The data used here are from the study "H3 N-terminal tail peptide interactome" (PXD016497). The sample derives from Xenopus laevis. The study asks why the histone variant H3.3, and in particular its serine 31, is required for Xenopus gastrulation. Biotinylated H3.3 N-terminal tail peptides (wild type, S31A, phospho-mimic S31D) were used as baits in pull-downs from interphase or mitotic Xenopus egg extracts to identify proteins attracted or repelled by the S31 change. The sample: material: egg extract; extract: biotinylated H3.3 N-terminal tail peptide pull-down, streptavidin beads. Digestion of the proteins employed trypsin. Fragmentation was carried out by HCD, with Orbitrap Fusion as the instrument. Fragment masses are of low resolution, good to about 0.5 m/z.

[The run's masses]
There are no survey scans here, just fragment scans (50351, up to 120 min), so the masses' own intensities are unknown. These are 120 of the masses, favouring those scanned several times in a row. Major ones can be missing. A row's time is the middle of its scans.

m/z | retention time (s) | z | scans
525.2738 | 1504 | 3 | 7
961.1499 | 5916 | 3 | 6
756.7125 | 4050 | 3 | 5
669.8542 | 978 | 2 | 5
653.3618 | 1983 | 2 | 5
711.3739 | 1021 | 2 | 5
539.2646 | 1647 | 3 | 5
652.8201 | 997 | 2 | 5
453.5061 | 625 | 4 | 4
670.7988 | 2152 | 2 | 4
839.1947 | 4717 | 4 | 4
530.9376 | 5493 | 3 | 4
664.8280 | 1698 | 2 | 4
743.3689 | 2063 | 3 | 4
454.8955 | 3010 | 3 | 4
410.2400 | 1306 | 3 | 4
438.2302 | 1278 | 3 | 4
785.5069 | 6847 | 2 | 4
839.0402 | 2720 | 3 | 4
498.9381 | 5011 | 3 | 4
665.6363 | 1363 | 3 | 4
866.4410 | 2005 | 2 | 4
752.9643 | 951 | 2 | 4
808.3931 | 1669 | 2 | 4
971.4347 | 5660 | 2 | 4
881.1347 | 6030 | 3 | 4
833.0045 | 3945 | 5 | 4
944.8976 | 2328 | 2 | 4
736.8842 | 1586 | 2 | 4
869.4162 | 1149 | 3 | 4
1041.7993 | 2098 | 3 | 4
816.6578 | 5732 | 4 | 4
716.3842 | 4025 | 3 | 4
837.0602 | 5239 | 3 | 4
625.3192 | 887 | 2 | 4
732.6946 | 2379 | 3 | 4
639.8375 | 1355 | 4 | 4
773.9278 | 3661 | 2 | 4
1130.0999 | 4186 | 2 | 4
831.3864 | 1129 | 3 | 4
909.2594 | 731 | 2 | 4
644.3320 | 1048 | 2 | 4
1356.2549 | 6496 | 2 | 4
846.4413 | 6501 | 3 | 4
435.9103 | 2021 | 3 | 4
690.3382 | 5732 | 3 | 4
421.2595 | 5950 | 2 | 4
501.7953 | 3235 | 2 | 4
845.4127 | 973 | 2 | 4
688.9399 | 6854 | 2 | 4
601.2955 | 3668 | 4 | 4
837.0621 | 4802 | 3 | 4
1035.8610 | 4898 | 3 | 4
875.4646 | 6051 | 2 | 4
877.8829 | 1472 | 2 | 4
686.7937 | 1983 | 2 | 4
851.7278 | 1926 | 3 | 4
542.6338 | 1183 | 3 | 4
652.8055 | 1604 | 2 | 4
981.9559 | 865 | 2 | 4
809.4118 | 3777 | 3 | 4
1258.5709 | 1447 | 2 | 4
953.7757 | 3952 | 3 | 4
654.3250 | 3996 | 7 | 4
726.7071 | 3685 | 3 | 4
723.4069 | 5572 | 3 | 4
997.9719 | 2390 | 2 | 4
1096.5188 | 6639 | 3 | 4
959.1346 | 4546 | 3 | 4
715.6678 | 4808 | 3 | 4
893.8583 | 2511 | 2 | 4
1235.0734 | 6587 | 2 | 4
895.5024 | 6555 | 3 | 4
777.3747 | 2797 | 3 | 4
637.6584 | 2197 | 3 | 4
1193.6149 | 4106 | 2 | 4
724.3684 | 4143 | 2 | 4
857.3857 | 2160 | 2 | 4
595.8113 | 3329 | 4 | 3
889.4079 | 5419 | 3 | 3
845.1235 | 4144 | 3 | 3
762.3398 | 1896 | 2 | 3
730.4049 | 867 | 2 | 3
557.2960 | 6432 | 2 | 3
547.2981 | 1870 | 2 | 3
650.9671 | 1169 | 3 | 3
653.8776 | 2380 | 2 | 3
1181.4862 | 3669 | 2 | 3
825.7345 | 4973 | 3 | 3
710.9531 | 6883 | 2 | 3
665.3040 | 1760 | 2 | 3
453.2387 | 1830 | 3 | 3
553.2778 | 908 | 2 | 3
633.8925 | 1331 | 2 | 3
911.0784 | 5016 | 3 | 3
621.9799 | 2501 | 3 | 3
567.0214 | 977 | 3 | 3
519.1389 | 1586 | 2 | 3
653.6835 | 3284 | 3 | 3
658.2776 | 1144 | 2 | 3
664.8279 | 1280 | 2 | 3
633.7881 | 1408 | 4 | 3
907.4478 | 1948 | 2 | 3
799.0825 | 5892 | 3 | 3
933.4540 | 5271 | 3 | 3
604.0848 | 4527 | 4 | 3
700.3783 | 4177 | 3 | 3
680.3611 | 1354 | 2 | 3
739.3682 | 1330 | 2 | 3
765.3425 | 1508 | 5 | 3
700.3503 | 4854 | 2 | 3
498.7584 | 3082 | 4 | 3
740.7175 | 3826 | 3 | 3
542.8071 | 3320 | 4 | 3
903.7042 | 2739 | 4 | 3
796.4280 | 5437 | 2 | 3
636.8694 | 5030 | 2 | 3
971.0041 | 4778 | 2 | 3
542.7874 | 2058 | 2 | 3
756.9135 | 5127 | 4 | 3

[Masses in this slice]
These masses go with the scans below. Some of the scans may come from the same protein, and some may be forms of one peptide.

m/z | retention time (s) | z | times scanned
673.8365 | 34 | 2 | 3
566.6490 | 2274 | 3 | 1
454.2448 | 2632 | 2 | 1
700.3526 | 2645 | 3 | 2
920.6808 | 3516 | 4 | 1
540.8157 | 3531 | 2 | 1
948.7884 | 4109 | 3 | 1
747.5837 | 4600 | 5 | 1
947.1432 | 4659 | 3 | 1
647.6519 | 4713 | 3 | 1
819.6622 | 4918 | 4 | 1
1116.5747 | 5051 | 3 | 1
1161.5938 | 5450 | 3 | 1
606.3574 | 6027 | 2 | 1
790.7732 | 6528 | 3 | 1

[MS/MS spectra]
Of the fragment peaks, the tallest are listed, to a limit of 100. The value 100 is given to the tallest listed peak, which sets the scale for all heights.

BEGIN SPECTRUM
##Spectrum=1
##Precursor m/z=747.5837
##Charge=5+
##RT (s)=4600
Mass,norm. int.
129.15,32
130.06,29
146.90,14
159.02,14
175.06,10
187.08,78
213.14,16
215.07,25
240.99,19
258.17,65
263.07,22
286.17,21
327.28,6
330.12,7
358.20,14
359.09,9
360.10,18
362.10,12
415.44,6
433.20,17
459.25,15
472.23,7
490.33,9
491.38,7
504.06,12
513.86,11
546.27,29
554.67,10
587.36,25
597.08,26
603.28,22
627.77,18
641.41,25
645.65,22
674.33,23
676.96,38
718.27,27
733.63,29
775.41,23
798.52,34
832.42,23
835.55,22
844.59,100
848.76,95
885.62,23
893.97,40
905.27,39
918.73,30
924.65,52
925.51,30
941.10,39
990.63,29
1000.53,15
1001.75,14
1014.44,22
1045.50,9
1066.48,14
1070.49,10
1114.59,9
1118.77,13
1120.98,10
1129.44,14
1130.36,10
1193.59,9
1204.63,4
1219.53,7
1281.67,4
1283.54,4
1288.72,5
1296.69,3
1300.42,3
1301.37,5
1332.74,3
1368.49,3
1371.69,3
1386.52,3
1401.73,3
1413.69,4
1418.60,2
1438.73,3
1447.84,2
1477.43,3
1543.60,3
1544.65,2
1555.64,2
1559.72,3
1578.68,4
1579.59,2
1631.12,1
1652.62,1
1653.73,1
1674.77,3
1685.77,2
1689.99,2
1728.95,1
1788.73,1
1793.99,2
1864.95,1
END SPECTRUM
Best hit: WVPEITHHC[+47.9847]PKTPFLLVGTQIDLRDDPSTIEK (35%); alternatively other (65%)
Protein: Cell division control protein 42 homolog (cdc42.S, A0A1L8FGB8), if the peptide is right
Annotation:
129.15  y1-H2O
146.90  y1
159.02  W immonium
258.17  a2
286.17  b2
472.23  y4-H2O
490.33  y4
587.36  y10²⁺
674.33  y6
835.55  a7 or y15-H2O²⁺
844.59  y15²⁺
893.97  y16²⁺
1000.53  b8
1129.44  y20²⁺
1288.72  y11
1401.73  y12
1555.64  y27²⁺

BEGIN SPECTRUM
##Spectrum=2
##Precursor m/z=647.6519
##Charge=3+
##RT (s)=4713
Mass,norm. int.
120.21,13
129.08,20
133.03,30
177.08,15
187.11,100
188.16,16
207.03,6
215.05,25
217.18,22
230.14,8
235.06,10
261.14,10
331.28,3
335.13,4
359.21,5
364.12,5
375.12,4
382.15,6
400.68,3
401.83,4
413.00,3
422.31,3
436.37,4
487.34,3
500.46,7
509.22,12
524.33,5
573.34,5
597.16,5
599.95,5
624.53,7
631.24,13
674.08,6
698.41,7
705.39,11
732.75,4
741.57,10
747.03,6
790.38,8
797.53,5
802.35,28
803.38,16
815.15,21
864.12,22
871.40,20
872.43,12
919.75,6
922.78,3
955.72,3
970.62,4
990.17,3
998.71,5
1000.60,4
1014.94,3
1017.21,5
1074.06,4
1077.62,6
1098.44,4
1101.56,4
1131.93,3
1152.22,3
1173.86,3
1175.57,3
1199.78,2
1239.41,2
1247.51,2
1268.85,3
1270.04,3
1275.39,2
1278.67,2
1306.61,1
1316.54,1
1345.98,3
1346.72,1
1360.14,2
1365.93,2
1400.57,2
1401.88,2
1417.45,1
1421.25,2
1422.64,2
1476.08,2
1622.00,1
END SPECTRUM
Best hit: TLFSFFTKS[+79.9663]PPVSSSTK (98%)
Protein: DNA mismatch repair protein (msh6.L, Q5FWN5)
Annotation:
120.21  F immonium
129.08  y1-H2O
187.11  a2
215.05  b2
230.14  y2-H2O
335.13  y3
401.83  y8²⁺
422.31  y4
436.37  y9-H3PO4²⁺
500.46  y10-H3PO4²⁺
509.22  y5
599.95  y11²⁺
624.53  y12-H3PO4²⁺
705.39  y7
741.57  y14-H3PO4²⁺
747.03  y13²⁺
790.38  y14²⁺
802.35  y8
803.38  y8 iso1
815.15  y15-H3PO4²⁺
864.12  y15²⁺
871.40  y9-H3PO4 or y16-H3PO4²⁺
1247.51  y12-H3PO4

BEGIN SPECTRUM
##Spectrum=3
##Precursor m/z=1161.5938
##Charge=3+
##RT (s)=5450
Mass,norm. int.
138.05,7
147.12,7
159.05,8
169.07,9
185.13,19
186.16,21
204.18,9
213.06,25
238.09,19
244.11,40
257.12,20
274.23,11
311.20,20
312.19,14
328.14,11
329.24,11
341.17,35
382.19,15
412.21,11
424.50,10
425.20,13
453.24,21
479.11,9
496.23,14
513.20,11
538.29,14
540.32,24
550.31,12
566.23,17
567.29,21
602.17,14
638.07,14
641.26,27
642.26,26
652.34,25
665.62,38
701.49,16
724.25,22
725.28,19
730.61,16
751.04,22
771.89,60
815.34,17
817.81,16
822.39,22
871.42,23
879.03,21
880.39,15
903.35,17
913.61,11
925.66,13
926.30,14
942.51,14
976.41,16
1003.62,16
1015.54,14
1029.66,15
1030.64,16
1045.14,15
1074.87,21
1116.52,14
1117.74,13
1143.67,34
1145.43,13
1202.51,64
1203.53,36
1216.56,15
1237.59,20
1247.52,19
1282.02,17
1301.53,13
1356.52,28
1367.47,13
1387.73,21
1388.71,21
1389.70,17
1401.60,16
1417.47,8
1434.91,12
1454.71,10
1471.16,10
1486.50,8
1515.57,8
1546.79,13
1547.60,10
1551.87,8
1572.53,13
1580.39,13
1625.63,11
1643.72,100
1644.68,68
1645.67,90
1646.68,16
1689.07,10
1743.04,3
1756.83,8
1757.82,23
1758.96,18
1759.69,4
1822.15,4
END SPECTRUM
Best hit: VIQAQTTFSANPVNAAILPSASVSTAQYGGMYPK (99%)
Protein: Sdcbp protein (sdcbp.S, Q7ZYM5)
Annotation:
147.12  y1
185.13  a2
204.18  y3²⁺
213.06  b2
244.11  y2
341.17  b3
412.21  b4
538.29  y4
540.32  b5
641.26  b6
652.34  y6
771.89  b15²⁺
815.34  y7
822.39  y16²⁺
871.42  b8-H2O
879.03  y17²⁺
976.41  b9
1003.62  b20-H2O²⁺
1202.51  y11
1203.53  y11 iso1
1301.53  y12
1454.71  b14-NH3
1546.79  y15
1547.60  y15 iso1
1643.72  y16
1644.68  y16 iso1
1756.83  y17

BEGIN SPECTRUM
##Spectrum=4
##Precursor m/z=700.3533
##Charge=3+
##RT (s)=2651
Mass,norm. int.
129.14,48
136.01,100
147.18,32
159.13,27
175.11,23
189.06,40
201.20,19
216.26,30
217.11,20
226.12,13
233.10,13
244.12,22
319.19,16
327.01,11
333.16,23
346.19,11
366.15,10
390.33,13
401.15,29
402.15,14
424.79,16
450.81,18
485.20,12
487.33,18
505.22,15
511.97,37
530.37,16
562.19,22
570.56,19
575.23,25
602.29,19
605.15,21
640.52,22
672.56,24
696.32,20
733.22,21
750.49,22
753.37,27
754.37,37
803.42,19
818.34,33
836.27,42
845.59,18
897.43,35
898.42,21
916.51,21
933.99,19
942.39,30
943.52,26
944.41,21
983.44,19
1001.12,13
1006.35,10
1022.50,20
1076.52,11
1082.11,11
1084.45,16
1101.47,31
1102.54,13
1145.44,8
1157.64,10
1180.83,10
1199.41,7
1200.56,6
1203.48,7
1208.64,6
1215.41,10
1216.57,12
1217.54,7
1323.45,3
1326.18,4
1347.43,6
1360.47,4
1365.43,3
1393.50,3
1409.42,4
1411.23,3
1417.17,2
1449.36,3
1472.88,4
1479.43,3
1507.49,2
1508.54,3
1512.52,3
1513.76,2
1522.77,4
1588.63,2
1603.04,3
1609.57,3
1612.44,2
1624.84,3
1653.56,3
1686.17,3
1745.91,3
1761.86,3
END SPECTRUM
Best hit: SENRFGVSEAITSEKM[+15.9949]VAK (95%)
Protein: Titin (LOC108701391, A0A8J1LRF8)
Annotation:
129.14  y1-H2O
147.18  y1
159.13  y3²⁺
189.06  a2
201.20  y2-NH3
244.12  b4²⁺
346.19  b6²⁺
487.33  b4
511.97  y9²⁺
530.37  b10-H2O²⁺
575.23  y5-NH3
733.22  y14²⁺
754.37  b14²⁺
818.34  b15²⁺
942.39  y17²⁺
1006.35  b9 or y18²⁺
1022.50  y9
1076.52  y10-NH3

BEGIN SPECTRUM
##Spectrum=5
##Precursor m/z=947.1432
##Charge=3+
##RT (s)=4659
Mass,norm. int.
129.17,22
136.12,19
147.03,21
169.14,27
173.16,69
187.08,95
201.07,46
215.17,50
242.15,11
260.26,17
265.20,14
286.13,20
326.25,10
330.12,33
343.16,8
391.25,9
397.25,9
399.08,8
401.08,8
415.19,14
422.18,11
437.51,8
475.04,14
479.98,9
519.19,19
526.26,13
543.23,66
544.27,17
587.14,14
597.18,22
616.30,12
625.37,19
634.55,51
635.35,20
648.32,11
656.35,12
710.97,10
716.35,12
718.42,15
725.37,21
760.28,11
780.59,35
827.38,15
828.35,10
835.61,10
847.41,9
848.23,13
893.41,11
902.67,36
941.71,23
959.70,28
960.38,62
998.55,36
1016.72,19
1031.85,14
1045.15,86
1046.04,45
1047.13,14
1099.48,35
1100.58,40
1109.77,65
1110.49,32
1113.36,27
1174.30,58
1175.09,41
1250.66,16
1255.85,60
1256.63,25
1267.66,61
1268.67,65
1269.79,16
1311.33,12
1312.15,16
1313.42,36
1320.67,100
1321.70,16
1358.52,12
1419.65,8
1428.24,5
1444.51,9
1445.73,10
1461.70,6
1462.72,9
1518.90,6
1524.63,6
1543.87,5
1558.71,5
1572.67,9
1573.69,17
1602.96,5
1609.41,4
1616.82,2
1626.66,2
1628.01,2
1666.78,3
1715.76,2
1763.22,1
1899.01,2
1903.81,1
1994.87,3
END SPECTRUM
Best hit: TLAEEAYFEKDFQPATGNGNLPSVLK (99%)
Protein: DNA mismatch repair protein (msh6.L, Q5FWN5)
Annotation:
129.17  y1-H2O
136.12  Y immonium
147.03  y1
187.08  a2
215.17  b2
242.15  y2-H2O
260.26  y2
286.13  b3
397.25  b4-H2O
415.19  b4
526.26  b5-H2O or y5-NH3
543.23  y5
597.18  b6-H2O
625.37  y13-H2O²⁺
634.55  y13²⁺
656.35  y6
760.28  b7-H2O or y21-H2O³⁺
827.38  y8
828.35  y8 iso1
835.61  b14²⁺
893.41  y17²⁺
998.55  y10
1031.85  y19²⁺
1099.48  y11
1113.36  y20²⁺
1250.66  y13-NH3
1267.66  y13
1313.42  y24²⁺
1444.51  b12
1572.67  b13
1899.01  b17
1994.87  b18-H2O

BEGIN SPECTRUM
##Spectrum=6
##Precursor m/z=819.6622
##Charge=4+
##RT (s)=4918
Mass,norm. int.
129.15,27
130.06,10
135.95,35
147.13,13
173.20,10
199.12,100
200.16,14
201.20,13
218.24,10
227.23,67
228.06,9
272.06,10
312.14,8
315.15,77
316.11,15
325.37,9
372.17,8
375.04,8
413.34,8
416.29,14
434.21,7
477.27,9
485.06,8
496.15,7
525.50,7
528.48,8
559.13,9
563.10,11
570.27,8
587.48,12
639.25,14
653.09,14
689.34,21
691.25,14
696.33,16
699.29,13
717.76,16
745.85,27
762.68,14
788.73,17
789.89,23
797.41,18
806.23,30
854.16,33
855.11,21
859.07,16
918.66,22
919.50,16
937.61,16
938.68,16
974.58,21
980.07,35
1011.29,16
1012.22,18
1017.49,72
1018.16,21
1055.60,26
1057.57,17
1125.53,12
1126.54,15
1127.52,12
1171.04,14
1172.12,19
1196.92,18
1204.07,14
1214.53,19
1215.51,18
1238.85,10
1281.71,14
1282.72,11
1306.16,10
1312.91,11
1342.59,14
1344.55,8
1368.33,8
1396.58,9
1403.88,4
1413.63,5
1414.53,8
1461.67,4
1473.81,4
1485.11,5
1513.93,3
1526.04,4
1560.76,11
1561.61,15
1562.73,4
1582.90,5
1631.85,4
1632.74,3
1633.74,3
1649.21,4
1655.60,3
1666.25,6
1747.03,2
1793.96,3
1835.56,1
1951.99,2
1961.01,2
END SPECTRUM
Best hit: LLLNNDNLLREGAAHAFAQYNMDQFTPAK (99%)
Protein: F-actin-capping protein subunit alpha (capza1.L, A0A1L8HF09)
Annotation:
129.15  y1-H2O
135.95  Y immonium
147.13  y1
199.12  a2
218.24  y2
227.23  b2
312.14  a3
315.15  y3
416.29  y4
691.25  y6
797.41  b7
806.23  y7
1017.49  y27³⁺
1214.53  y10
1215.51  y10 iso1
1342.59  y11
1396.58  y12-NH3
1413.63  y12
1560.76  y13
1631.85  y14
1632.74  y14 iso1

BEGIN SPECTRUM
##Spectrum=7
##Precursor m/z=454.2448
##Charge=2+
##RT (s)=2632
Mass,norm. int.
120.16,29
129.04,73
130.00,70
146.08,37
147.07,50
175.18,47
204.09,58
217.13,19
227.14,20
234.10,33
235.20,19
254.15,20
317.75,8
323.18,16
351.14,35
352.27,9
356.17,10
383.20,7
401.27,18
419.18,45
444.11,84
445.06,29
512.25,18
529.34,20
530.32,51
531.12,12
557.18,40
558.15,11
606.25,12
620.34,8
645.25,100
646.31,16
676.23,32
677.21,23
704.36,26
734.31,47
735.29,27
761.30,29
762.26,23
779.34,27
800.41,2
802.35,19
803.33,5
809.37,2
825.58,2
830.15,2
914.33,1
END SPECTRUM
Best hit: [+42.0106]-MNRIFGK (99%)
Protein: Charged multivesicular body protein 5 (chmp5, Q6DD52)
Annotation:
120.16  F immonium
129.04  y1-H2O
146.08  a1
147.07  y1
204.09  y2
351.14  y3
352.27  y3 iso1
444.11  b3
445.06  b3 iso1
557.18  b4
558.15  b4 iso1
620.34  y5
704.36  b5
734.31  y6
735.29  y6 iso1
761.30  b6

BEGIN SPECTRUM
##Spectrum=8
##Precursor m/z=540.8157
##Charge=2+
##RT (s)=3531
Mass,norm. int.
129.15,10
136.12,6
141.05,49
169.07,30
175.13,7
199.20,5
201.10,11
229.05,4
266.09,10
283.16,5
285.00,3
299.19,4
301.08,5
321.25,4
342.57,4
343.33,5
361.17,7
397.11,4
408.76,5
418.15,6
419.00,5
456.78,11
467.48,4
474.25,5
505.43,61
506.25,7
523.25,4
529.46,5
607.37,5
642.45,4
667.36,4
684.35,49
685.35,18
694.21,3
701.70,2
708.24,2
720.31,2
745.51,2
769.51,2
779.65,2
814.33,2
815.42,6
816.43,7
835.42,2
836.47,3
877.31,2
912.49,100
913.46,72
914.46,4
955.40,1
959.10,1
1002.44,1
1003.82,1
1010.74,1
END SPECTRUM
Best hit: APPMPLLSVR (99%)
Protein: Eukaryotic translation initiation factor 2A (eif2a, Q7ZY11)
Annotation:
141.05  a2
169.07  b2
175.13  y1
266.09  b3
361.17  y3
397.11  b4
456.78  y8²⁺
474.25  y4
505.43  y9²⁺
607.37  b6
667.36  y6-NH3
684.35  y6
685.35  y6 iso1
720.31  b7
815.42  y7
912.49  y8
913.46  y8 iso1

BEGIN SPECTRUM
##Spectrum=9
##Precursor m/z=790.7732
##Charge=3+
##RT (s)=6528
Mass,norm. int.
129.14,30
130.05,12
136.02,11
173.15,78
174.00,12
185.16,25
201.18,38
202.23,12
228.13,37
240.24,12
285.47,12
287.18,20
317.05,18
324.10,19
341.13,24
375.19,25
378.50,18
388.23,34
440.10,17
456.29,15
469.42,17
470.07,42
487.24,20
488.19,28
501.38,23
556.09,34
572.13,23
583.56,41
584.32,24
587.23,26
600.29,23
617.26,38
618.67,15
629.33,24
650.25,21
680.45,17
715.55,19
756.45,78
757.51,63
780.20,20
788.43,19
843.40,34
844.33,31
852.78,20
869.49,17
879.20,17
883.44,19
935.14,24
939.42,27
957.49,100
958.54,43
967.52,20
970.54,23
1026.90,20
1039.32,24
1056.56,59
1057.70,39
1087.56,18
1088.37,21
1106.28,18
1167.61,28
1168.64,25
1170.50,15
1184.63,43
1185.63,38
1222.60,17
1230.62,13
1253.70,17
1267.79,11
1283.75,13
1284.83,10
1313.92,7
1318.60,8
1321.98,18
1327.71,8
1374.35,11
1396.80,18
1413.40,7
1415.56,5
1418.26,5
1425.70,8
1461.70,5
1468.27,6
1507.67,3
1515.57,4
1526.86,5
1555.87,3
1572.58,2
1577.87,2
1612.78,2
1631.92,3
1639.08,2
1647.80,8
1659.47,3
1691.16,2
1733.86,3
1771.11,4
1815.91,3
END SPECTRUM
Best hit: SIDNGIFVQLVQVNSPASLAGLK (99%)
Protein: Sdcbp protein (sdcbp.S, Q7ZYM5)
Annotation:
129.14  y1-H2O
173.15  a2
201.18  b2
317.05  y3
388.23  y4
487.24  b5
501.38  y5
600.29  b6
756.45  y8
843.40  y9
939.42  y10-H2O
957.49  y10
958.54  y10 iso1
1056.56  y11
1057.70  y11 iso1
1087.56  b10
1167.61  y12-NH3
1184.63  y12
1185.63  y12 iso1
1283.75  y13
1284.83  y13 iso1
1396.80  y14
1771.11  y17

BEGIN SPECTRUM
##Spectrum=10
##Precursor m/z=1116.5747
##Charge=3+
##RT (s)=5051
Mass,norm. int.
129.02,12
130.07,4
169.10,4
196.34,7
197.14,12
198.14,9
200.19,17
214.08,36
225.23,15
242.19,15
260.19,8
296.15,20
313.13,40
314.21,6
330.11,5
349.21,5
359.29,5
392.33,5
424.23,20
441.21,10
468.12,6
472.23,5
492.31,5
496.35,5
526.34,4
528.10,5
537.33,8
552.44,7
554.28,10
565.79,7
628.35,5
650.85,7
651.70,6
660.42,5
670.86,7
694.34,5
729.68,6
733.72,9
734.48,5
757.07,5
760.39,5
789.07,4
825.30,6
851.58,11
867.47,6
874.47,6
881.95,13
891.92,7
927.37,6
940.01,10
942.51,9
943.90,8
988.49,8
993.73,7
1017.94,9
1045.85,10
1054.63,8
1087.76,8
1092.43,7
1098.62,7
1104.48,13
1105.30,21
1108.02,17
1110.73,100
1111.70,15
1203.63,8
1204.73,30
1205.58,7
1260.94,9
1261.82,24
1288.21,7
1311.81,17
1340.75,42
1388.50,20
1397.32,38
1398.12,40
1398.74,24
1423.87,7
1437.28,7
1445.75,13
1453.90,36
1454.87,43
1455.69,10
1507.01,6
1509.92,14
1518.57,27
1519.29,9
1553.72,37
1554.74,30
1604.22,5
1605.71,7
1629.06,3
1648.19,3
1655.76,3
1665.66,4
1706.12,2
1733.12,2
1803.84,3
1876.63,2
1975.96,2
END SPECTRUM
Best hit: QLAQIDGTLSTIEFQREALENAN[+0.9840]TNTEVLK (35%); alternatively QLAQIDGTLSTIEFQREALENANTN[+0.9840]TEVLK (30%); alternatively QLAQIDGTLSTIEFQREALEN[+0.9840]ANTNTEVLK (25%); alternatively other (10%)
The site of the modification is ambiguous.
Protein: Charged multivesicular body protein 4b (chmp4b, Q5XGW6)
Annotation for the leading candidate:
129.02  y1-H2O
214.08  a2
225.23  b2-NH3
242.19  b2
260.19  y2
296.15  b3-NH3
313.13  b3
359.29  y3
424.23  b4-NH3
441.21  b4
526.34  a5
537.33  b5-NH3
554.28  b5
1104.48  y10
1204.73  y21²⁺
1260.94  y22²⁺
1311.81  y23²⁺
1398.12  y25²⁺
1453.90  y26²⁺
1518.57  y27²⁺
1553.72  y28²⁺

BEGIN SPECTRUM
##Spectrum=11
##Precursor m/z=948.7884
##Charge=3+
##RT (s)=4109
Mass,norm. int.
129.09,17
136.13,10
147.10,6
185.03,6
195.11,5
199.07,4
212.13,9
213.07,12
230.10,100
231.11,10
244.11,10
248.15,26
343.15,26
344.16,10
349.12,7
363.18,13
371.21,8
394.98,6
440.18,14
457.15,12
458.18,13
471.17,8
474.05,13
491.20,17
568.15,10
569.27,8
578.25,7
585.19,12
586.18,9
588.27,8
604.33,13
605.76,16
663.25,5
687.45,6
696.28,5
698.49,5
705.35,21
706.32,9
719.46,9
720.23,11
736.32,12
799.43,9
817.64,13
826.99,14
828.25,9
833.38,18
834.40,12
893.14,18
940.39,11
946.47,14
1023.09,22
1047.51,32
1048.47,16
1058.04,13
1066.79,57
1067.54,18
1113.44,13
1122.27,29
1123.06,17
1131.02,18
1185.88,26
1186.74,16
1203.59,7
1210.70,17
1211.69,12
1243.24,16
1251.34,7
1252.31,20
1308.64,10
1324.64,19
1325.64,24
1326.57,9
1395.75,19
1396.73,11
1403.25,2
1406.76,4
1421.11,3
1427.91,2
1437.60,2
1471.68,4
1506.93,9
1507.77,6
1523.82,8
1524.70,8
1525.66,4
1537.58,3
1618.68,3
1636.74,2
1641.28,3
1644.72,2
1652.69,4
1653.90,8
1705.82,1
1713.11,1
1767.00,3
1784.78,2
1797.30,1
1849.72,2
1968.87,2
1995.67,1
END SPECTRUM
Best hit: DNLNQQSFNMEQANYTIQTLKDTK (99%)
Protein: Charged multivesicular body protein 5 (chmp5, Q6DD52)
Annotation:
129.09  y1-H2O
136.13  Y immonium
147.10  y1
212.13  b2-H2O
213.07  b2-NH3
230.10  b2
248.15  y2
343.15  b3
363.18  y3
440.18  b4-NH3
457.15  b4
491.20  y4
568.15  b5-NH3
585.19  b5
604.33  y5
605.76  y10²⁺
687.45  y6-H2O
696.28  b6-NH3
698.49  y12²⁺
705.35  y6
706.32  y6 iso1
826.99  y14²⁺
833.38  y7
834.40  y7 iso1
940.39  y16-H2O²⁺
946.47  y8
1023.09  y17²⁺
1047.51  y9
1048.47  y9 iso1
1066.79  y18²⁺
1131.02  y19²⁺
1210.70  y10
1211.69  y10 iso1
1308.64  y22²⁺
1324.64  y11
1395.75  y12
1396.73  y12 iso1
1523.82  y13
1524.70  y13 iso1
1652.69  y14

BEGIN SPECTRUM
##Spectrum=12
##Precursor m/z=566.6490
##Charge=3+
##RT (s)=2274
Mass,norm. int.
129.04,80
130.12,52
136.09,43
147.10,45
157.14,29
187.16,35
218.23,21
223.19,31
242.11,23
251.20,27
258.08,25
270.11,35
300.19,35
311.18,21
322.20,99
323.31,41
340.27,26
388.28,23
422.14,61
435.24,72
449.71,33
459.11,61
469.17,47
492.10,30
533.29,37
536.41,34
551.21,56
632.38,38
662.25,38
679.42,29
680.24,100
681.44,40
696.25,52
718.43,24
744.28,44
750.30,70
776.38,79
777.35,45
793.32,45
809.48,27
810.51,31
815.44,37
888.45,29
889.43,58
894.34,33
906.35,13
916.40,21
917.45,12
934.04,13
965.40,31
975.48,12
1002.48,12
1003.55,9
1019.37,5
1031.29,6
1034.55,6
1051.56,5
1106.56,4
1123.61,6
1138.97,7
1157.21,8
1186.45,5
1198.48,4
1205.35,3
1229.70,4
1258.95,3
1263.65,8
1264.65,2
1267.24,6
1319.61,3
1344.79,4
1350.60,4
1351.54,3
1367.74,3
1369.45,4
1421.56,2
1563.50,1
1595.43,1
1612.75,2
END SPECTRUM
Best hit: LAHIPDEIIQVGHQK (99%)
Protein: DNA mismatch repair protein (msh6.L, Q5FWN5)
Annotation:
129.04  y1-H2O
147.10  y1
157.14  a2
218.23  b4²⁺
258.08  y2-NH3
322.20  b3
422.14  y11³⁺
435.24  b4
469.17  y4
632.38  y11²⁺
679.42  y6-NH3
696.25  y6
776.38  b7 or b14²⁺
793.32  y14²⁺
809.48  y7
889.43  b8
1002.48  b9
1003.55  b9 iso1
1034.55  y9-NH3
1051.56  y9
1229.70  b11
1263.65  y11
1264.65  y11 iso1

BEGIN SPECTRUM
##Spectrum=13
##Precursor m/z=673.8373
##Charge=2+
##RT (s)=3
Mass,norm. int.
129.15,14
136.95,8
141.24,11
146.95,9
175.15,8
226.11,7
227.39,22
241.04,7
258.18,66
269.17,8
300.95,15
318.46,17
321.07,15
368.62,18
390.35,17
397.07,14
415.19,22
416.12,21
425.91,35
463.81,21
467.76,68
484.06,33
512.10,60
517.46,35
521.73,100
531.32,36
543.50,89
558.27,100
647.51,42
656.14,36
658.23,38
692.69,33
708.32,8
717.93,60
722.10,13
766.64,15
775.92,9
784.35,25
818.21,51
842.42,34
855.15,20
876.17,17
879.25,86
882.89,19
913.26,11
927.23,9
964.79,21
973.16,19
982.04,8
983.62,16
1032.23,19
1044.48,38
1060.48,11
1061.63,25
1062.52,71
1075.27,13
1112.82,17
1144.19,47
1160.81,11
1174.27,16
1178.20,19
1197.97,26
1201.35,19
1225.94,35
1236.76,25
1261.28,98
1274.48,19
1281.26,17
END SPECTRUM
Best hit: WVPEITHHCPK (99%)
Protein: Cell division control protein 42 homolog (cdc42.S, A0A1L8FGB8)
Annotation:
129.15  y1-H2O
146.95  y1
226.11  y2-H2O
258.18  a2
484.06  y4
512.10  b4
531.32  y9²⁺
708.32  b6-H2O
722.10  y6
1061.63  y9
1160.81  y10

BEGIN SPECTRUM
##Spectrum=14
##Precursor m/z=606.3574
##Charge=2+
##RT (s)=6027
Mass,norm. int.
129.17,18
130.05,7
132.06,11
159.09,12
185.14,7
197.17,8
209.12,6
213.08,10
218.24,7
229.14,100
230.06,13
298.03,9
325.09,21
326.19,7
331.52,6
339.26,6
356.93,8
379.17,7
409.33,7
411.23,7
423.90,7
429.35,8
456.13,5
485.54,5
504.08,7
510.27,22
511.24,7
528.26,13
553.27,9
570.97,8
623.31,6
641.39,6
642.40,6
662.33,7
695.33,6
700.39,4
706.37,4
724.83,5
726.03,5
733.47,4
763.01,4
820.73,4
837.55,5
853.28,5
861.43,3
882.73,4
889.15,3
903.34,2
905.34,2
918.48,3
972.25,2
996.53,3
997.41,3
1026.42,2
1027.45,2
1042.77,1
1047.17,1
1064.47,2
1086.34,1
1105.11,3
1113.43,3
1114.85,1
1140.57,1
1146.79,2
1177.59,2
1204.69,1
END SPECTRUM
Best hit: VLTITMPVQPI (98%)
Protein: PIH1 domain-containing protein 1 (pih1d1.L, A0A974HD61)
Annotation:
132.06  y1
185.14  a2
213.08  b2
229.14  y2
409.33  b4-H2O
456.13  y4
510.27  b5-H2O
511.24  b5-H2O iso1
528.26  b5
553.27  y5
641.39  b6-H2O
837.55  b8-H2O

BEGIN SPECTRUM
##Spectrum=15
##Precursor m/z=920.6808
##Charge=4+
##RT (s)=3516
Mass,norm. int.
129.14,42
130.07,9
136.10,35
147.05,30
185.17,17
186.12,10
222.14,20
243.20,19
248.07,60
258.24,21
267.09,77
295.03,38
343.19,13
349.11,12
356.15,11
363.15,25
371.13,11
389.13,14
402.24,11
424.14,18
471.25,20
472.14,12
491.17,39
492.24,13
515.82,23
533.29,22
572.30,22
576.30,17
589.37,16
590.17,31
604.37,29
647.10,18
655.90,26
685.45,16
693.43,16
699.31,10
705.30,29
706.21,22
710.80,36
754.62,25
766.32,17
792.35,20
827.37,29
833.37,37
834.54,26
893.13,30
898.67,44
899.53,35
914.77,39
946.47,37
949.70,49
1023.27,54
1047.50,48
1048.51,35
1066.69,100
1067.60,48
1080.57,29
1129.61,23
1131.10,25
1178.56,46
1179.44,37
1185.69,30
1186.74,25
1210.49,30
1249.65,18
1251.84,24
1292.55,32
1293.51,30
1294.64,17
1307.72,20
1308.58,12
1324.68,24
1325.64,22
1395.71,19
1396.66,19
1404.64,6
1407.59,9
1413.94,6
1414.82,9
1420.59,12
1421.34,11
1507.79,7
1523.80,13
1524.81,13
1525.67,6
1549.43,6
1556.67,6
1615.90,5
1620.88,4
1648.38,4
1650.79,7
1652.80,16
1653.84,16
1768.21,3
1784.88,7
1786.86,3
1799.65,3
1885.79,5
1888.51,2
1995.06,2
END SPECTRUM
Against scan 11, this peptide measures about 835.35 Da heavier. The peaks in common include scan 11's y9, y10, y11, y12, y13, y14, y17²⁺ and y18²⁺. Moved by the same mass: that scan's b4 to 1292.55 (b10 here), b5 to 1420.59 (b11 here).
Best hit: MYEQQRDNLNQQSFNMEQANYTIQTLKDTK (99%)
Protein: Charged multivesicular body protein 5 (chmp5, Q6DD52)
Annotation:
136.10  Y immonium
147.05  y1
248.07  y2
267.09  a2
295.03  b2
363.15  y3
424.14  b3
491.17  y4
492.24  y4 iso1
533.29  b8²⁺
590.17  b9²⁺
604.37  y5
705.30  y6
710.80  b11²⁺
833.37  y7
946.47  y8
949.70  y16²⁺
1023.27  y17²⁺
1047.50  y9
1048.51  y9 iso1
1066.69  y18²⁺
1185.69  y20-H2O²⁺
1210.49  y10
1251.84  y21²⁺
1292.55  b10
1293.51  b10 iso1
1324.68  y11
1325.64  y11 iso1
1395.71  y12
1396.66  y12 iso1
1420.59  b11
1523.80  y13
1524.81  y13 iso1
1556.67  y26-NH3²⁺
1652.80  y14
1653.84  y14 iso1

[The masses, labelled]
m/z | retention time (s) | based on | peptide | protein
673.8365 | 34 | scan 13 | WVPEITHHCPK | cdc42.S
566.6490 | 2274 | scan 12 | LAHIPDEIIQVGHQK | msh6.L
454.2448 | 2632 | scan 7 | [+42.0106]-MNRIFGK | chmp5
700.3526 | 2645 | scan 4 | SENRFGVSEAITSEKM[+15.9949]VAK | Titin (A0A8J1LRF8)
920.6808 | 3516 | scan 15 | MYEQQRDNLNQQSFNMEQANYTIQTLKDTK | chmp5
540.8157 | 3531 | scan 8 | APPMPLLSVR | eif2a
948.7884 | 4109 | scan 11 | DNLNQQSFNMEQANYTIQTLKDTK | chmp5
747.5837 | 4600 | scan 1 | WVPEITHHC[+47.9847]PKTPFLLVGTQIDLRDDPSTIEK (only a guess) | cdc42.S, if the peptide is right
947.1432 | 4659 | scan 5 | TLAEEAYFEKDFQPATGNGNLPSVLK | msh6.L
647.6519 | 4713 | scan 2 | TLFSFFTKS[+79.9663]PPVSSSTK | msh6.L
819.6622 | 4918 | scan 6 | LLLNNDNLLREGAAHAFAQYNMDQFTPAK | capza1.L
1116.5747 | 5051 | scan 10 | QLAQIDGTLSTIEFQREALENAN[+0.9840]TNTEVLK (site uncertain) | chmp4b
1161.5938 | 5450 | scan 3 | VIQAQTTFSANPVNAAILPSASVSTAQYGGMYPK | sdcbp.S
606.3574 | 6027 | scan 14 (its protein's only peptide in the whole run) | VLTITMPVQPI | pih1d1.L (rests on one peptide)
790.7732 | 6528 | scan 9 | SIDNGIFVQLVQVNSPASLAGLK | sdcbp.S

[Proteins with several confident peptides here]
- Scans 2, 5 and 12: 3 peptides of DNA mismatch repair protein (msh6.L, Q5FWN5). These scans cover residues 6-22, 615-640 and 1287-1301 of its 1340 residues.
- Scans 3 and 9: 2 peptides of Sdcbp protein (sdcbp.S, Q7ZYM5). These scans cover residues 15-48 and 128-150 of its 295 residues.
- Scans 7, 11 and 15: 3 peptides of Charged multivesicular body protein 5 (chmp5, Q6DD52). These scans cover residues 1-7 and 74-103 of its 219 residues.